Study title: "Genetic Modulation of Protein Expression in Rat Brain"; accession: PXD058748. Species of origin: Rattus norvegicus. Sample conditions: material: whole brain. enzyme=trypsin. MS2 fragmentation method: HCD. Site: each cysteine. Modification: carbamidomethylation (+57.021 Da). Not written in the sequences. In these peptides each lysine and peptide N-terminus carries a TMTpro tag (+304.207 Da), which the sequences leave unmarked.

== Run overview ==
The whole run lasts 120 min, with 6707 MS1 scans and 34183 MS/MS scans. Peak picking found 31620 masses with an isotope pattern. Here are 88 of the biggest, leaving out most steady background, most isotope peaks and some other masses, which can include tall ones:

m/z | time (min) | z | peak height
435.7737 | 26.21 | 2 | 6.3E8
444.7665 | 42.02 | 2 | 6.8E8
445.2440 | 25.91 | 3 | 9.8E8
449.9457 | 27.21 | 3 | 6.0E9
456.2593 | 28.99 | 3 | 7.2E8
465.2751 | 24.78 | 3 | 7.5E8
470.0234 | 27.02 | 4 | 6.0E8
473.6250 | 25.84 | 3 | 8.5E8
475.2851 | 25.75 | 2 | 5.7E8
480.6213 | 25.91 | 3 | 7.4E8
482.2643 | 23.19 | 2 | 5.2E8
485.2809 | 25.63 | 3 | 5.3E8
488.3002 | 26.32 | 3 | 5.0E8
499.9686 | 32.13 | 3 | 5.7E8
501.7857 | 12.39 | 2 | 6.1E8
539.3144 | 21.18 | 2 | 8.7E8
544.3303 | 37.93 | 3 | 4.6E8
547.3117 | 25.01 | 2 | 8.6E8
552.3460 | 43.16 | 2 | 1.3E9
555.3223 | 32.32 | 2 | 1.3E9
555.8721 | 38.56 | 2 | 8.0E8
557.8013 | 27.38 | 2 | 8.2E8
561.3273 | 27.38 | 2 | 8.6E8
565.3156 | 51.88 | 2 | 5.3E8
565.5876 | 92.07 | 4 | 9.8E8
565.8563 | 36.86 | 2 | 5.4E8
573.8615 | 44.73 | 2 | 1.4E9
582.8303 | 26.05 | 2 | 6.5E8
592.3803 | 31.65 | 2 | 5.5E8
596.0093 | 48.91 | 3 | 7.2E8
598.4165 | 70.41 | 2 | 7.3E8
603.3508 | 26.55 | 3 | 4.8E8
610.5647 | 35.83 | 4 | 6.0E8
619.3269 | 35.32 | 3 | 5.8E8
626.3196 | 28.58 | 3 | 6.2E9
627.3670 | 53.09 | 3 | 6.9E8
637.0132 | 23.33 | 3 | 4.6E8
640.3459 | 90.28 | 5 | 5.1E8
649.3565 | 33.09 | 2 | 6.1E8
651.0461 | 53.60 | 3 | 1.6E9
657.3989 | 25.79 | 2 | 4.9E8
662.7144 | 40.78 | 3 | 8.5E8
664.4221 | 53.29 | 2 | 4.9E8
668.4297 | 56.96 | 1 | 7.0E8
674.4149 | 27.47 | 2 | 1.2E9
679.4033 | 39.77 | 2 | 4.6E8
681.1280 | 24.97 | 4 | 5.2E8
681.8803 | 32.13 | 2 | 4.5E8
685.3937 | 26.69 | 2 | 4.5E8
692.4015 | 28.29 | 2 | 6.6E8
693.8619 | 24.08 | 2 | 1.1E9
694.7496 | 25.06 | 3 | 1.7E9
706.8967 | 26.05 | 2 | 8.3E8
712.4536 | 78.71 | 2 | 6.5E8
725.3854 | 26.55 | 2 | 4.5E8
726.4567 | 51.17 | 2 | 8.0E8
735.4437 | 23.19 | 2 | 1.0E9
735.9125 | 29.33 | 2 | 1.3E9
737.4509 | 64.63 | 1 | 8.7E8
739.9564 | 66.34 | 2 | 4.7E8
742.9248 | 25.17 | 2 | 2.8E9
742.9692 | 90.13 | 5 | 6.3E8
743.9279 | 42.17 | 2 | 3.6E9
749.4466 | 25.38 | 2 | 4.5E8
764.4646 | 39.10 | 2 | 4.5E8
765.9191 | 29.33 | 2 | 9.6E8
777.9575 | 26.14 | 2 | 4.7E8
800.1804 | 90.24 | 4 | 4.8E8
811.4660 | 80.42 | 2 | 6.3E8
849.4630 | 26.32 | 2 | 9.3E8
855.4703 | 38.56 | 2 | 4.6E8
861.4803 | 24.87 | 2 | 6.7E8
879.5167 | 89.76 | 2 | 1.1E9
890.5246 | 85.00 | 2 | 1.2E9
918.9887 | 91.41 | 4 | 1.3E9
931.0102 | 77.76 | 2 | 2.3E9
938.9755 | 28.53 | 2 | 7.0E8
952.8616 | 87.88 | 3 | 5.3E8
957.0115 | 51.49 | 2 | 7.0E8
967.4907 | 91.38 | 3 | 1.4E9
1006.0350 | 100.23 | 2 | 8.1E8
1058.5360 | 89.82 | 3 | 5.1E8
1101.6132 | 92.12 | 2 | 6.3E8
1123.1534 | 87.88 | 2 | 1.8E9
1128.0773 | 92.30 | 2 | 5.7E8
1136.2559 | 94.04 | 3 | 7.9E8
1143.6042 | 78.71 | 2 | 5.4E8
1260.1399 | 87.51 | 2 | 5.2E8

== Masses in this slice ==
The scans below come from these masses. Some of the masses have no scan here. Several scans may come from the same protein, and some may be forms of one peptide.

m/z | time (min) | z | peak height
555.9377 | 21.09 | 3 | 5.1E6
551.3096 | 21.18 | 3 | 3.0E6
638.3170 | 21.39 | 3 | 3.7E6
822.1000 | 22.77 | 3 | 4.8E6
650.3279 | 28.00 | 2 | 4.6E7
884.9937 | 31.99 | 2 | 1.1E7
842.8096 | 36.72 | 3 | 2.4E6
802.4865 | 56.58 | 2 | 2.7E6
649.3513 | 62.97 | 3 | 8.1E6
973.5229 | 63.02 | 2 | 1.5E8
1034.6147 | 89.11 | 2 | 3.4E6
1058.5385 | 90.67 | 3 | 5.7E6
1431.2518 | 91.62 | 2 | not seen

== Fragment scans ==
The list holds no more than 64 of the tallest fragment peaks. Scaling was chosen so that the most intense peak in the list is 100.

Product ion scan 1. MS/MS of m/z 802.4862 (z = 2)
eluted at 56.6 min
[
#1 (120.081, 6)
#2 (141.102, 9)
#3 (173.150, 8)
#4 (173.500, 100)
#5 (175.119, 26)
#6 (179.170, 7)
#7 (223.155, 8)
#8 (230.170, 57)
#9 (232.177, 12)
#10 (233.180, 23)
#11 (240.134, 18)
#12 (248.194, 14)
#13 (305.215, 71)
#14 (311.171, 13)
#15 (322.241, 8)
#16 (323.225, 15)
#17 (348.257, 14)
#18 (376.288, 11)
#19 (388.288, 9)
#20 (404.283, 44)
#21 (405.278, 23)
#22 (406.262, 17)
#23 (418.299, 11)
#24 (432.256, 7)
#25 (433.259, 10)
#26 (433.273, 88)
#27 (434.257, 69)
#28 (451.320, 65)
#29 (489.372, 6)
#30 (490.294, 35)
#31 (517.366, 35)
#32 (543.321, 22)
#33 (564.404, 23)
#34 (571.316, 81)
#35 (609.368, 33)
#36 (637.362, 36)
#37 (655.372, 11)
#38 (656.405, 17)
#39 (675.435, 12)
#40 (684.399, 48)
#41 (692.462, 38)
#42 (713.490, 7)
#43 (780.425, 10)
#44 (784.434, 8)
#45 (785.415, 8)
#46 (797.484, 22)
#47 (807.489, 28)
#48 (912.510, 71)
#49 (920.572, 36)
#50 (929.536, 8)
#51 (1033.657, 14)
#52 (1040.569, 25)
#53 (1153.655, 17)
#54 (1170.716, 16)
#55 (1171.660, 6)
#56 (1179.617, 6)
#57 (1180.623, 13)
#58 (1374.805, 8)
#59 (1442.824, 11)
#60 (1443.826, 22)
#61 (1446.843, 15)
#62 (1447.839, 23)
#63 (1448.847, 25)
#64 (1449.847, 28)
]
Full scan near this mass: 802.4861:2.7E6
Potential peptides:
1) EHILDQLK - near certain
Peak annotations: b2 = 571.316, b5 = 912.510, whole tag = 305.215, b1 = 434.257, y1 = 451.320, b3 = 684.399, y3 = 692.462, y5 = 920.572, y4 = 807.489, b6 = 1040.569, y2 = 564.404, b4 = 797.484, a2 = 543.321, b7 = 1153.655, a3 = 656.405, a1 = 406.262, y7 = 1170.716, y6 = 1033.657, y3-NH3 = 675.435

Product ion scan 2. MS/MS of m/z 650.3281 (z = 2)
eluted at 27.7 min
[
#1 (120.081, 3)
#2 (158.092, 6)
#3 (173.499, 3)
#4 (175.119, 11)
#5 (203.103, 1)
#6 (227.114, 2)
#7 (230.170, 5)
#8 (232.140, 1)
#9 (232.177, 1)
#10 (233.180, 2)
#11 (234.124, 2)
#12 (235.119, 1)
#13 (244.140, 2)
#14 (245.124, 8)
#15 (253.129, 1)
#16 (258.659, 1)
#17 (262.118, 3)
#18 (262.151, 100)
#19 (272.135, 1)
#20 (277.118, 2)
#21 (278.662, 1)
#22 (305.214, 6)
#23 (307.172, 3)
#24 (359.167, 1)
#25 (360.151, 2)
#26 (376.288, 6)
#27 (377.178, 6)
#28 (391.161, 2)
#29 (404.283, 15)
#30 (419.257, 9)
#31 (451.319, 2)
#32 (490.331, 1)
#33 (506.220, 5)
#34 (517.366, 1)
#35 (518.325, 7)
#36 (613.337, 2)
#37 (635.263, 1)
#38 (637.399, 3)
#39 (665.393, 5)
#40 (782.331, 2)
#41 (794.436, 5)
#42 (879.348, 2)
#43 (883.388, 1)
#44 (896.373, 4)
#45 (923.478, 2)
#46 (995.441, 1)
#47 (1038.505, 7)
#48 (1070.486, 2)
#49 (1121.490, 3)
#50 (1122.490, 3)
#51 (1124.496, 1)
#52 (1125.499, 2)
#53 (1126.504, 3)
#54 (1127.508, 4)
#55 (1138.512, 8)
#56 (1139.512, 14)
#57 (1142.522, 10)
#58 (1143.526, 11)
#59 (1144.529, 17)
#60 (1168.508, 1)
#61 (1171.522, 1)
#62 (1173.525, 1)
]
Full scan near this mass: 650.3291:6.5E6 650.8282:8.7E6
Potential peptides:
1) VNFEEDSR - near certain
Peak annotations: y2 = 262.151, b1 = 404.283, y1 = 175.119, y2-NH3 = 245.124, b6 = 1038.505, b2 = 518.325, y3 = 377.178, whole tag = 305.214, a1 = 376.288, y1-NH3 = 158.092, b4 = 794.436, y4 = 506.220, b3 = 665.393, y7 = 896.373, immonium F = 120.081, a3 = 637.399, internal NF = 262.118, internal NFE = 391.161, y7-NH3 = 879.348, y3-NH3 = 360.151, y2-H2O = 244.140, y6 = 782.331, internal FE = 277.118, b5 = 923.478, internal NF-CO = 234.124, y5 = 635.263, y3-H2O = 359.167, a2 = 490.331

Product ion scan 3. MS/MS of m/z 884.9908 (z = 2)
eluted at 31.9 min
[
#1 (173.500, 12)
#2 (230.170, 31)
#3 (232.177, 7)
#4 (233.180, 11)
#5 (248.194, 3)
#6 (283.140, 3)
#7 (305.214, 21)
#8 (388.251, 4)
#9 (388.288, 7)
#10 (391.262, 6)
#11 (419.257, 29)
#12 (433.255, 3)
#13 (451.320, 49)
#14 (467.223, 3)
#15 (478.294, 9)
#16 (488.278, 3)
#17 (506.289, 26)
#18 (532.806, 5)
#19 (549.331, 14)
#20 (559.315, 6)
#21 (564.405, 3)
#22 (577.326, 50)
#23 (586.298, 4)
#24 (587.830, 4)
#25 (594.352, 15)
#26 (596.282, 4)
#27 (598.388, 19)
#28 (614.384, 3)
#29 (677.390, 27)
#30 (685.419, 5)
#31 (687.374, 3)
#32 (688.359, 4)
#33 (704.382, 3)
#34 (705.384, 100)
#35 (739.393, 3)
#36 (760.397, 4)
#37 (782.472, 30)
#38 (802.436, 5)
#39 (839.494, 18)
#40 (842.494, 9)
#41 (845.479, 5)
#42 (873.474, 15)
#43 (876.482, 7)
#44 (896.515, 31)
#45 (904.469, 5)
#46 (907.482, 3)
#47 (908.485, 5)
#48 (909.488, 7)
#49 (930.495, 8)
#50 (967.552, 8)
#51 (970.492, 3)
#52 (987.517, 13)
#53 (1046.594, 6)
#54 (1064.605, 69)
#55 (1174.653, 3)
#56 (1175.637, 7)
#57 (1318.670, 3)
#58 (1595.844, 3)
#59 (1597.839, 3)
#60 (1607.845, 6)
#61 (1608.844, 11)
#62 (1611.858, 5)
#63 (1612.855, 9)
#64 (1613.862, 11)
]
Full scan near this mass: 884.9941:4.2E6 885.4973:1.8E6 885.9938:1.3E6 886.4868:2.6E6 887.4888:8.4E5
Potential peptides:
1) NSAQPAGGPSFK - near certain
Peak annotations: b4 = 705.384, y8 = 1064.605, b3 = 577.326, y1 = 451.320, y6 = 896.515, y4 = 782.472, b1 = 419.257, a4 = 677.390, b2 = 506.289, whole tag = 305.214, y2 = 598.388, y5 = 839.494, b6 = 873.474, a3 = 549.331, b8 = 987.517, a2 = 478.294, b7 = 930.495, y7 = 967.552, y9-NH3 = 1175.637, prec-NH3^2 = 876.482, b3-H2O = 559.315, y8-H2O = 1046.594, a1 = 391.262, b5 = 802.436, a6 = 845.479, y8^2 = 532.806, y3 = 685.419, b4-NH3 = 688.359, y9-H2O^2 = 587.830, internal PAGG = 283.140, y9-H2O = 1174.653, b11 = 1318.670, internal PAGGPS = 467.223, b2-H2O = 488.278, b4-H2O = 687.374, b8-NH3 = 970.492

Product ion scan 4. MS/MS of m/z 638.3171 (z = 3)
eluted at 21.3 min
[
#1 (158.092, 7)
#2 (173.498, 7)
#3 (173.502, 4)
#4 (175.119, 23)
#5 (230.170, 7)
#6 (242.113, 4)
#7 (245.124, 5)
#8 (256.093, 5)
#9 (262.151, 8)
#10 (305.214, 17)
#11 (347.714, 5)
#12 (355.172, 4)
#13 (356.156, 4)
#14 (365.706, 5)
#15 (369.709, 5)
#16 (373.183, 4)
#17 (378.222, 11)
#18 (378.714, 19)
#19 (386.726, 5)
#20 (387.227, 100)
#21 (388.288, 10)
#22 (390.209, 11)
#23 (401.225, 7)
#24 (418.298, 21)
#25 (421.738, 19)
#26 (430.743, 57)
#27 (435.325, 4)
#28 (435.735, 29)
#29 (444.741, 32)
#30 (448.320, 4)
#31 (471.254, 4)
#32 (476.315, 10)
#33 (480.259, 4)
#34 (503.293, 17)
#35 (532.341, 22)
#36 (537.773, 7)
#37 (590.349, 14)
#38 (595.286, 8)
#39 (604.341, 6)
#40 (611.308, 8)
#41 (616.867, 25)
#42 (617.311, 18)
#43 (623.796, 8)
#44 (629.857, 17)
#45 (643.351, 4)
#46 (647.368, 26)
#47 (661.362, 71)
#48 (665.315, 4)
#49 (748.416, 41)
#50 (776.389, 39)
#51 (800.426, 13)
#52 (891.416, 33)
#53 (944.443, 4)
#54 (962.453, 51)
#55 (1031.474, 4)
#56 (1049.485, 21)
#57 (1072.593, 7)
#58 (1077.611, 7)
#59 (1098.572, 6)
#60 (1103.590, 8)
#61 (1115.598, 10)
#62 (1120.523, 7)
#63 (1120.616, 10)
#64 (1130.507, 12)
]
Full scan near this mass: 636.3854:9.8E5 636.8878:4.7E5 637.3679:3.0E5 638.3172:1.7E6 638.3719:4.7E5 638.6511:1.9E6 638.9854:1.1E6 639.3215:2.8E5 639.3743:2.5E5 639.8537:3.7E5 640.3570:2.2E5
Potential peptides:
1) LNDTAGSECGTLQSR - near certain
Peak annotations: y6 = 661.362, b4 = 748.416, b3 = 647.368, y1 = 175.119, b2 = 532.341, b1 = 418.298, whole tag = 305.214, y4 = 503.293, y3 = 390.209, y2 = 262.151, y1-NH3 = 158.092, y5 = 604.341, y2-NH3 = 245.124, y3-NH3 = 373.183, y6-H2O = 643.351

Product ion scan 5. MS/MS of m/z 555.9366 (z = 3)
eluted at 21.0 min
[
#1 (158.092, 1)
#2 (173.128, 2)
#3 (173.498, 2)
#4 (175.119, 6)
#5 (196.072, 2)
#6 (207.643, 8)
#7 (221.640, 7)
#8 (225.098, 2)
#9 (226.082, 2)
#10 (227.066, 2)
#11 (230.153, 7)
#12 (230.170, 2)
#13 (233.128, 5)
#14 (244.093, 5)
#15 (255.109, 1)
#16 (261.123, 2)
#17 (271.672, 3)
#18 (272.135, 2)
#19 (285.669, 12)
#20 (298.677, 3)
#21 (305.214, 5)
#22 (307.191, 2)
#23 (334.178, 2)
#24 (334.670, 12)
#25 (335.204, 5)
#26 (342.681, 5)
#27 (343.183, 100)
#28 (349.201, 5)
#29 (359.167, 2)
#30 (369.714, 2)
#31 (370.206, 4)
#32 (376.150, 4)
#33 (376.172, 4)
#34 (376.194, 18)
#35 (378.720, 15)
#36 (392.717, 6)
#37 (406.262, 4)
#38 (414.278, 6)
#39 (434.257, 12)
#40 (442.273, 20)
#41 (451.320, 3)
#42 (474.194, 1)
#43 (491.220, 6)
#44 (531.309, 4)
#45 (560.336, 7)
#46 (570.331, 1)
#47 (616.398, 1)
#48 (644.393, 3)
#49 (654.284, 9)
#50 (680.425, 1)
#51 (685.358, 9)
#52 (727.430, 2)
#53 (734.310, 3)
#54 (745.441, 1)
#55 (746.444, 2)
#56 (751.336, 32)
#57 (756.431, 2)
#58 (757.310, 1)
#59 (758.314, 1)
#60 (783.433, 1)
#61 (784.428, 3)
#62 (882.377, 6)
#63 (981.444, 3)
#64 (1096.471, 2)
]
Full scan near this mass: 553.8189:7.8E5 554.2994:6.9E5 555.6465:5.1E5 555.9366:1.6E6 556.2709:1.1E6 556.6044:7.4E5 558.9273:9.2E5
Potential peptides:
1) HQDVMPYDSNR - near certain
Peak annotations: b3^2 = 343.183, y6 = 751.336, b1 = 442.273, y3 = 376.194, b2^2 = 285.669, b3-NH3^2 = 334.670, b3 = 685.358, y5 = 654.284, b1^2 = 221.640, b4^2 = 392.717, y1 = 175.119, y7 = 882.377, y4 = 491.220, a1 = 414.278, internal PY-CO = 233.128, whole tag = 305.214, internal QD = 244.093, y6^2 = 376.172, internal PYD = 376.150, b4 = 784.428, y6-NH3 = 734.310, y8 = 981.444, y2-NH3 = 272.135, y9 = 1096.471, b3-H2O^2 = 334.178, internal PY = 261.123, a4 = 756.431, y3-NH3 = 359.167, y1-NH3 = 158.092, y4-NH3 = 474.194, b2 = 570.331

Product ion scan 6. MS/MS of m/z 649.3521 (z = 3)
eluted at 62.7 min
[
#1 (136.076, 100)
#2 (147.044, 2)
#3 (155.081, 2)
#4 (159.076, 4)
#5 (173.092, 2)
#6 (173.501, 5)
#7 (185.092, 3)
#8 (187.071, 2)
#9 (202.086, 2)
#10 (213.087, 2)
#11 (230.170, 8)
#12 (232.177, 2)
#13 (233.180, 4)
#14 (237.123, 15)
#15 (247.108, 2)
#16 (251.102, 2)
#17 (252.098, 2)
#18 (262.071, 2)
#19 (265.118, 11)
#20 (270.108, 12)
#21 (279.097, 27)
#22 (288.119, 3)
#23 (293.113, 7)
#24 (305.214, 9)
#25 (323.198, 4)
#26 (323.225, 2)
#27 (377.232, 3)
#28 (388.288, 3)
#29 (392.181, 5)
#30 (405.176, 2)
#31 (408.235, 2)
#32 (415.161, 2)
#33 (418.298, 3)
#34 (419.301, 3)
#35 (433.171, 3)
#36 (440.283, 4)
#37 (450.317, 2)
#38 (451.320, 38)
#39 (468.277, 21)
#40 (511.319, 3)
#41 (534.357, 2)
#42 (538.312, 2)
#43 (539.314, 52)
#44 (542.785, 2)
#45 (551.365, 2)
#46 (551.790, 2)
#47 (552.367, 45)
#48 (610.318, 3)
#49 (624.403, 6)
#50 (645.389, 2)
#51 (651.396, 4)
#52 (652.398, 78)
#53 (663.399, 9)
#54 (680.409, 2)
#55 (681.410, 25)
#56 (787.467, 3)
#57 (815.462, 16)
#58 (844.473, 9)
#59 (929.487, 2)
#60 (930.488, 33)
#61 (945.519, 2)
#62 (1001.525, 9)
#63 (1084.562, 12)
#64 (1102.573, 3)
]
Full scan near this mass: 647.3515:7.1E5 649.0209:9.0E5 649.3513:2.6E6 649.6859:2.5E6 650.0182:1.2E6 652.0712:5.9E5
Potential peptides:
1) YALYDATYETK - near certain
Peak annotations: immonium Y = 136.076, b3 = 652.398, b2 = 539.314, y2 = 552.367, y1 = 451.320, b5 = 930.488, internal YD = 279.097, y3 = 681.410, b1 = 468.277, b4 = 815.462, internal TY-CO = 237.123, b7-H2O = 1084.562, internal DAT-H2O = 270.108, internal TY = 265.118, y3-H2O = 663.399, b6 = 1001.525, y4 = 844.473, whole tag = 305.214, internal YE = 293.113, a3 = 624.403, internal LYD = 392.181, a1 = 440.283, internal DA-CO = 159.076, a4 = 787.467, b7 = 1102.573, internal DAT = 288.119, a2 = 511.319, y2-H2O = 534.357, internal AT-H2O = 155.081, internal YD-CO = 251.102, internal DA = 187.071, internal TY-H2O = 247.108, internal AT = 173.092, y5 = 945.519

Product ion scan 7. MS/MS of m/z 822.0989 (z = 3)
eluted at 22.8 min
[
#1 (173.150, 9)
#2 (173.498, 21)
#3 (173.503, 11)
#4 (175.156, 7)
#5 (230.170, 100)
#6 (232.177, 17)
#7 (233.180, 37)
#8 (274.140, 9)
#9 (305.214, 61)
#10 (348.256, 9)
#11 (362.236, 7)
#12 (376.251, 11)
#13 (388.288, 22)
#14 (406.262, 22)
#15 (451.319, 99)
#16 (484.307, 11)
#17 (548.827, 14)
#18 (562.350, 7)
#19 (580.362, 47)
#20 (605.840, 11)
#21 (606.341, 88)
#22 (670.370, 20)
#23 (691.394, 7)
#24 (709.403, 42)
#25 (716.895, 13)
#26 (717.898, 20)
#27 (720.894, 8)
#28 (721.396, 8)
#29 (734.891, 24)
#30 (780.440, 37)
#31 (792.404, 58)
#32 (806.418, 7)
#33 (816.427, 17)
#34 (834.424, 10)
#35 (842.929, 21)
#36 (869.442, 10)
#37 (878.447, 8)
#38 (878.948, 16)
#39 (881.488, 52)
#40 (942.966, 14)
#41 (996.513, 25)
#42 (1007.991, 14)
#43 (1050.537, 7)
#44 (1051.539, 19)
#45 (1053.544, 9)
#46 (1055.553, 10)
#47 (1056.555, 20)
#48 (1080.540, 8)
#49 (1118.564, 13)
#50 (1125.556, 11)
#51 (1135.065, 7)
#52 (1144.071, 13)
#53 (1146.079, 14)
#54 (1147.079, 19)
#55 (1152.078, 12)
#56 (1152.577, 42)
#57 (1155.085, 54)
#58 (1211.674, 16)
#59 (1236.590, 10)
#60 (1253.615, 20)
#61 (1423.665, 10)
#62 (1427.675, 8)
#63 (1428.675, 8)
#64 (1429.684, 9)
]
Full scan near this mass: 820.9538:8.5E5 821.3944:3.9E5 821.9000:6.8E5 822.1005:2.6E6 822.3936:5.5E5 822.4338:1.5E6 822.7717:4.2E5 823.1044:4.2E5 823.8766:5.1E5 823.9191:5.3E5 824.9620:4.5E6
Potential peptides:
1) TKEEDQEDTAEEK - near certain
Peak annotations: y1 = 451.319, b5^2 = 606.341, whole tag = 305.214, b8^2 = 792.404, y5 = 881.488, y2 = 580.362, y3 = 709.403, y4 = 780.440, y6 = 996.513, b7^2 = 734.891, b1 = 406.262, b9^2 = 842.929, b6^2 = 670.370, y8 = 1253.615, prec-NH3^3 = 816.427, b5 = 1211.674, b10^2+i = 878.948, b11^2 = 942.966, b4^2 = 548.827, b3^2 = 484.307, y7 = 1125.556, b10-H2O^2 = 869.442, y8-NH3 = 1236.590, b10^2 = 878.447, y3-H2O = 691.394, y2-H2O = 562.350, internal KEED = 806.418

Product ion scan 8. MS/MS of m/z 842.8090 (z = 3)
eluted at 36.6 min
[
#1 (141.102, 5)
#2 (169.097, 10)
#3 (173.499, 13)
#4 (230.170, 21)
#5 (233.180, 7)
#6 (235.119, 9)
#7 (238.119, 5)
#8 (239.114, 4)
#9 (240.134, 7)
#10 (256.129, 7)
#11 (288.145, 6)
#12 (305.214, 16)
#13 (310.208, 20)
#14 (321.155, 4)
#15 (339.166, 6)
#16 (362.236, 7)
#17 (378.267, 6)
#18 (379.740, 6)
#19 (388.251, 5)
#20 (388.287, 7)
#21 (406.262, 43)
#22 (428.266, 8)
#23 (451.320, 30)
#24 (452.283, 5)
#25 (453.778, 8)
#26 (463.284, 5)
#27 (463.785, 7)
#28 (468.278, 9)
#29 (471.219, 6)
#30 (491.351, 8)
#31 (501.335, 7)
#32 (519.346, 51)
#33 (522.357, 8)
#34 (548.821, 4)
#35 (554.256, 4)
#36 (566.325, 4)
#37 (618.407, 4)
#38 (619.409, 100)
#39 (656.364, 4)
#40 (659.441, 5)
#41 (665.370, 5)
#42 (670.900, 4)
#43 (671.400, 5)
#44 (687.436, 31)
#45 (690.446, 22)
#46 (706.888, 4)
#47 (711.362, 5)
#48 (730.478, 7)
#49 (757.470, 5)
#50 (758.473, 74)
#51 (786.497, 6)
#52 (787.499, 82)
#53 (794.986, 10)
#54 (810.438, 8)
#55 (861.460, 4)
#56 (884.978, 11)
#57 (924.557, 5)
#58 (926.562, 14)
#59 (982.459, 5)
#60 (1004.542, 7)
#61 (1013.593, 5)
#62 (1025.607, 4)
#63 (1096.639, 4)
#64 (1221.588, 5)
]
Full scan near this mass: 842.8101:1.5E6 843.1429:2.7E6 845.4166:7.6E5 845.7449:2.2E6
Potential peptides:
1) TLPAAPASTNTTATHPAPAK - near certain
Peak annotations: y3 = 619.409, y5 = 787.499, b5 = 758.473, b2 = 519.346, b1 = 406.262, b4 = 687.436, y1 = 451.320, y4 = 690.446, y3^2 = 310.208, whole tag = 305.214, b7 = 926.562, y15^2 = 884.978, internal PA = 169.097, internal HP = 235.119, y2 = 522.357, a2 = 491.351, internal PAA = 240.134, b2-H2O = 501.335, y18^2 = 1004.542, internal PAS = 256.129, a5 = 730.478, internal PASTN = 471.219, a1 = 378.267, internal PA-CO = 141.102, b8 = 1013.593, a4 = 659.441, internal PAS-H2O = 238.119, y6 = 924.557, y11^2 = 706.888, y8 = 1096.639, y8^2 = 548.821, y7 = 1025.607, b15-H2O^2 = 861.460, internal TH = 239.114

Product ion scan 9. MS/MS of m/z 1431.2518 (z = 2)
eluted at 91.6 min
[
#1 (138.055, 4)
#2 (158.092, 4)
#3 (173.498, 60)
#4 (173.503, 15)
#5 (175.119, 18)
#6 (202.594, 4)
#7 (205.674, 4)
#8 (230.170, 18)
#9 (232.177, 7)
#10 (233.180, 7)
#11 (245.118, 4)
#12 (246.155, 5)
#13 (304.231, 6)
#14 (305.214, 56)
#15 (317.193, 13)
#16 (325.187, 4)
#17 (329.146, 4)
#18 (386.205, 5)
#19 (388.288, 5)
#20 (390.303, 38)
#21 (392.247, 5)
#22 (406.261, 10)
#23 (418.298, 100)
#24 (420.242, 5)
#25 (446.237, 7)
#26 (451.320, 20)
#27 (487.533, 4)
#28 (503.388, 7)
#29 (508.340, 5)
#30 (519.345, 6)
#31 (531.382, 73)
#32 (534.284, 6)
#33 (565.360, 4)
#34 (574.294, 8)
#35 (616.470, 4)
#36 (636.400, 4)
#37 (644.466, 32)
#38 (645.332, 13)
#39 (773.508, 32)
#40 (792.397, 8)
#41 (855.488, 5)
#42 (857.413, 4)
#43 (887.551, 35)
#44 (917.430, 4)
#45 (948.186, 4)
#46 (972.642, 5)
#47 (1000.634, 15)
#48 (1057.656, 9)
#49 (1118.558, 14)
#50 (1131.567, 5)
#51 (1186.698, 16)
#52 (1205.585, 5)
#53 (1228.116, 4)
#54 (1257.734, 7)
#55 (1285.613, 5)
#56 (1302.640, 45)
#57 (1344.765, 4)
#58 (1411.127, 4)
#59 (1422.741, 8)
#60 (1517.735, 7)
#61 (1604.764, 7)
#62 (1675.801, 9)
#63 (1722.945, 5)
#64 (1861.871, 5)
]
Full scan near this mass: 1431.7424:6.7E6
Potential peptides:
1) ILLENLGEASSQPSPTQFAQEAAR - near certain
Peak annotations: b1 = 418.298, b2 = 531.382, whole tag = 305.214, y12 = 1302.640, a1 = 390.303, b5 = 887.551, b4 = 773.508, b3 = 644.466, y1 = 175.119, b8 = 1186.698, b6 = 1000.634, y10 = 1118.558, y3 = 317.193, y6 = 645.332, b7 = 1057.656, y16 = 1675.801, y7 = 792.397, prec-NH3^2 = 1422.741, y5 = 574.294, b9 = 1257.734, y15 = 1604.764, y14 = 1517.735, a2 = 503.388, y4 = 446.237, y2 = 246.155, a6 = 972.642, y11 = 1205.585, y12-NH3 = 1285.613, y18 = 1861.871, internal AQE = 329.146, a3 = 616.470, b10 = 1344.765, y1-NH3 = 158.092

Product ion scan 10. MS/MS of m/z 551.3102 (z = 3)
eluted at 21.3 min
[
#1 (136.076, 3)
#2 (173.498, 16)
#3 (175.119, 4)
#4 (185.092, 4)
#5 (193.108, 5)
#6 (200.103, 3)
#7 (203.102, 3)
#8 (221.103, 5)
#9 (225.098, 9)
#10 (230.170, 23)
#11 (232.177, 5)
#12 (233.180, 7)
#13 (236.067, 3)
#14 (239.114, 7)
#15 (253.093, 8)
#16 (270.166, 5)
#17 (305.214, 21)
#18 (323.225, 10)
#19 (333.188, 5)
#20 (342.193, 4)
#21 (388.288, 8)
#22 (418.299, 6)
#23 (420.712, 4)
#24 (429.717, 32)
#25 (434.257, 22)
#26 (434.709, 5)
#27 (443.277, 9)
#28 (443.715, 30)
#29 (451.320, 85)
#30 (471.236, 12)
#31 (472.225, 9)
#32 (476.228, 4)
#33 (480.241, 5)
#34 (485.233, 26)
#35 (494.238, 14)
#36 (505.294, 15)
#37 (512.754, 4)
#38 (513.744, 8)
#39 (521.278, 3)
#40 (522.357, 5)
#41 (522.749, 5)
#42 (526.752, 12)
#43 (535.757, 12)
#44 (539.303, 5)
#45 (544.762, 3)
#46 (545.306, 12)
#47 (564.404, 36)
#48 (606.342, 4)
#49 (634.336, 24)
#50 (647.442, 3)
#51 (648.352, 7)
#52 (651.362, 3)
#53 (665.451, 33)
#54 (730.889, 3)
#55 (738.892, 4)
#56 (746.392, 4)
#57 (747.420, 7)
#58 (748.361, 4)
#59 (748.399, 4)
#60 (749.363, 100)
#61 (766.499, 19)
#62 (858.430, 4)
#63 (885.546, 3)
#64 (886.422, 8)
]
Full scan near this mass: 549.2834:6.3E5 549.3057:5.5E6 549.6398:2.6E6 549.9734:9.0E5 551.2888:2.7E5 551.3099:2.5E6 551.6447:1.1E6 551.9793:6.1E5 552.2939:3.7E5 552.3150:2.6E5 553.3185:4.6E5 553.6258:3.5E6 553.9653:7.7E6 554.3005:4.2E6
Potential peptides:
1) EAEDHTTIK - near certain
Peak annotations: b4 = 749.363, y1 = 451.320, y2 = 564.404, y3 = 665.451, b5^2 = 443.715, b6-H2O^2 = 485.233, b3 = 634.336, b1 = 434.257, whole tag = 305.214, y4 = 766.499, b2 = 505.294, b6^2 = 494.238, b7-H2O^2 = 535.757, prec-H2O^3 = 545.306, y5-H2O^2 = 443.277, internal DH-CO = 225.098, internal DH = 253.093, b5 = 886.422, internal HT = 239.114, b5-H2O^2 = 434.709, internal HT-H2O = 221.103, internal TT-H2O = 185.092, a5 = 858.430, a3 = 606.342, b7^2 = 544.762, y3-H2O = 647.442, internal TT = 203.102, y5-H2O = 885.546

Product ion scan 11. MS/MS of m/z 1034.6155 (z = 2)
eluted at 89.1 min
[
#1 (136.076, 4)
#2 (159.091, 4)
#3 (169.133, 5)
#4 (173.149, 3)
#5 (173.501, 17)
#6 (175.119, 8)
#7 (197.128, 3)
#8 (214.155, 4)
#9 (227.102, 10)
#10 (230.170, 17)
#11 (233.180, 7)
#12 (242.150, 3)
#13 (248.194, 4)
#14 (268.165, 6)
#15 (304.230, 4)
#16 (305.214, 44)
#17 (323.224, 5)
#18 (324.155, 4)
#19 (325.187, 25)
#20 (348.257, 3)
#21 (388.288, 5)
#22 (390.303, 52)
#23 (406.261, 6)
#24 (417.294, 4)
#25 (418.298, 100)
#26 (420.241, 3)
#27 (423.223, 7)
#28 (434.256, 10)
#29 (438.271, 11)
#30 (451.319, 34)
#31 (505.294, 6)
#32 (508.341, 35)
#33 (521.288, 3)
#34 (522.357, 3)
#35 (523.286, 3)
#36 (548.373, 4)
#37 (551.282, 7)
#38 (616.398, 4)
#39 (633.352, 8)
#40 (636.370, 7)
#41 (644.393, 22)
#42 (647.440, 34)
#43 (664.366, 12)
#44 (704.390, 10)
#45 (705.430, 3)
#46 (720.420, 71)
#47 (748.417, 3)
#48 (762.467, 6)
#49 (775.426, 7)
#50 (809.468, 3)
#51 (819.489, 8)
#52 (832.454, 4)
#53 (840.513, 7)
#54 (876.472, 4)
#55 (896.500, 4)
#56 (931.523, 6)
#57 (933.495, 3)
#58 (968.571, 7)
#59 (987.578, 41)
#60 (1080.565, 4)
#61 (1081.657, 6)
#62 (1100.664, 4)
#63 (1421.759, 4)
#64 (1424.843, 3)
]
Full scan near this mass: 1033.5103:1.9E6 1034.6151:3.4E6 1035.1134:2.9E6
Potential peptides:
1) IPEPVQLPAVPDGK - near certain
Peak annotations: b1 = 418.298, y4 = 720.420, a1 = 390.303, whole tag = 305.214, y7 = 987.578, y2 = 508.341, y1 = 451.319, internal PVQ = 325.187, b3 = 644.393, internal PEPVQL = 664.366, internal PVQL = 438.271, internal PE = 227.102, y5 = 819.489, b5 = 840.513, internal PEPVQ = 551.282, internal PEPV = 423.223, b6 = 968.571, b7 = 1081.657, internal PAV = 268.165, internal PV-CO = 169.133, y8 = 1100.664, a3 = 616.398, internal QL-CO = 214.155, internal PEP = 324.155, y11 = 1424.843, internal QL = 242.150, internal PV = 197.128

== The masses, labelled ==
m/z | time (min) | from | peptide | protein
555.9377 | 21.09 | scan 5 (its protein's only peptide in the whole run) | HQDVMPYDSNR | Ptpn23 (rests on one peptide)
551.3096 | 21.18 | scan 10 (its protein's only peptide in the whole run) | EAEDHTTIK | Kirrel3 (rests on one peptide)
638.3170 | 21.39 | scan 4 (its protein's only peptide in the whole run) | LNDTAGSECGTLQSR | Ranbp3l (rests on one peptide)
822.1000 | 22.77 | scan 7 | TKEEDQEDTAEEK | Vps13c
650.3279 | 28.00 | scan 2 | VNFEEDSR | Sec31a
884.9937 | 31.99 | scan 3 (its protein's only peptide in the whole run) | NSAQPAGGPSFK | Slco1c1 (rests on one peptide)
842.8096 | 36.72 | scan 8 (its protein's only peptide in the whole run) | TLPAAPASTNTTATHPAPAK | Phactr4 (rests on one peptide)
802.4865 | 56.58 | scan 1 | EHILDQLK | Vps13c
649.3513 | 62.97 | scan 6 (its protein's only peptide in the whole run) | YALYDATYETK | Cfl1 (rests on one peptide)
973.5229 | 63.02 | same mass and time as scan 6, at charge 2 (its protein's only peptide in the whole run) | YALYDATYETK | Cfl1 (rests on one peptide)
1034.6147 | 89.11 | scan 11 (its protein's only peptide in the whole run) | IPEPVQLPAVPDGK | Abi3 (rests on one peptide)
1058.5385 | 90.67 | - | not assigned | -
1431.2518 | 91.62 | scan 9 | ILLENLGEASSQPSPTQFAQEAAR | Vps13c

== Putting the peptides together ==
- Scans 1, 7 and 9: 3 peptides of Vacuolar protein sorting 13 homolog C (Vps13c, A0A8I5ZMR7). These scans cover residues 249-256, 1855-1878 and 2195-2207 of its 3718 residues.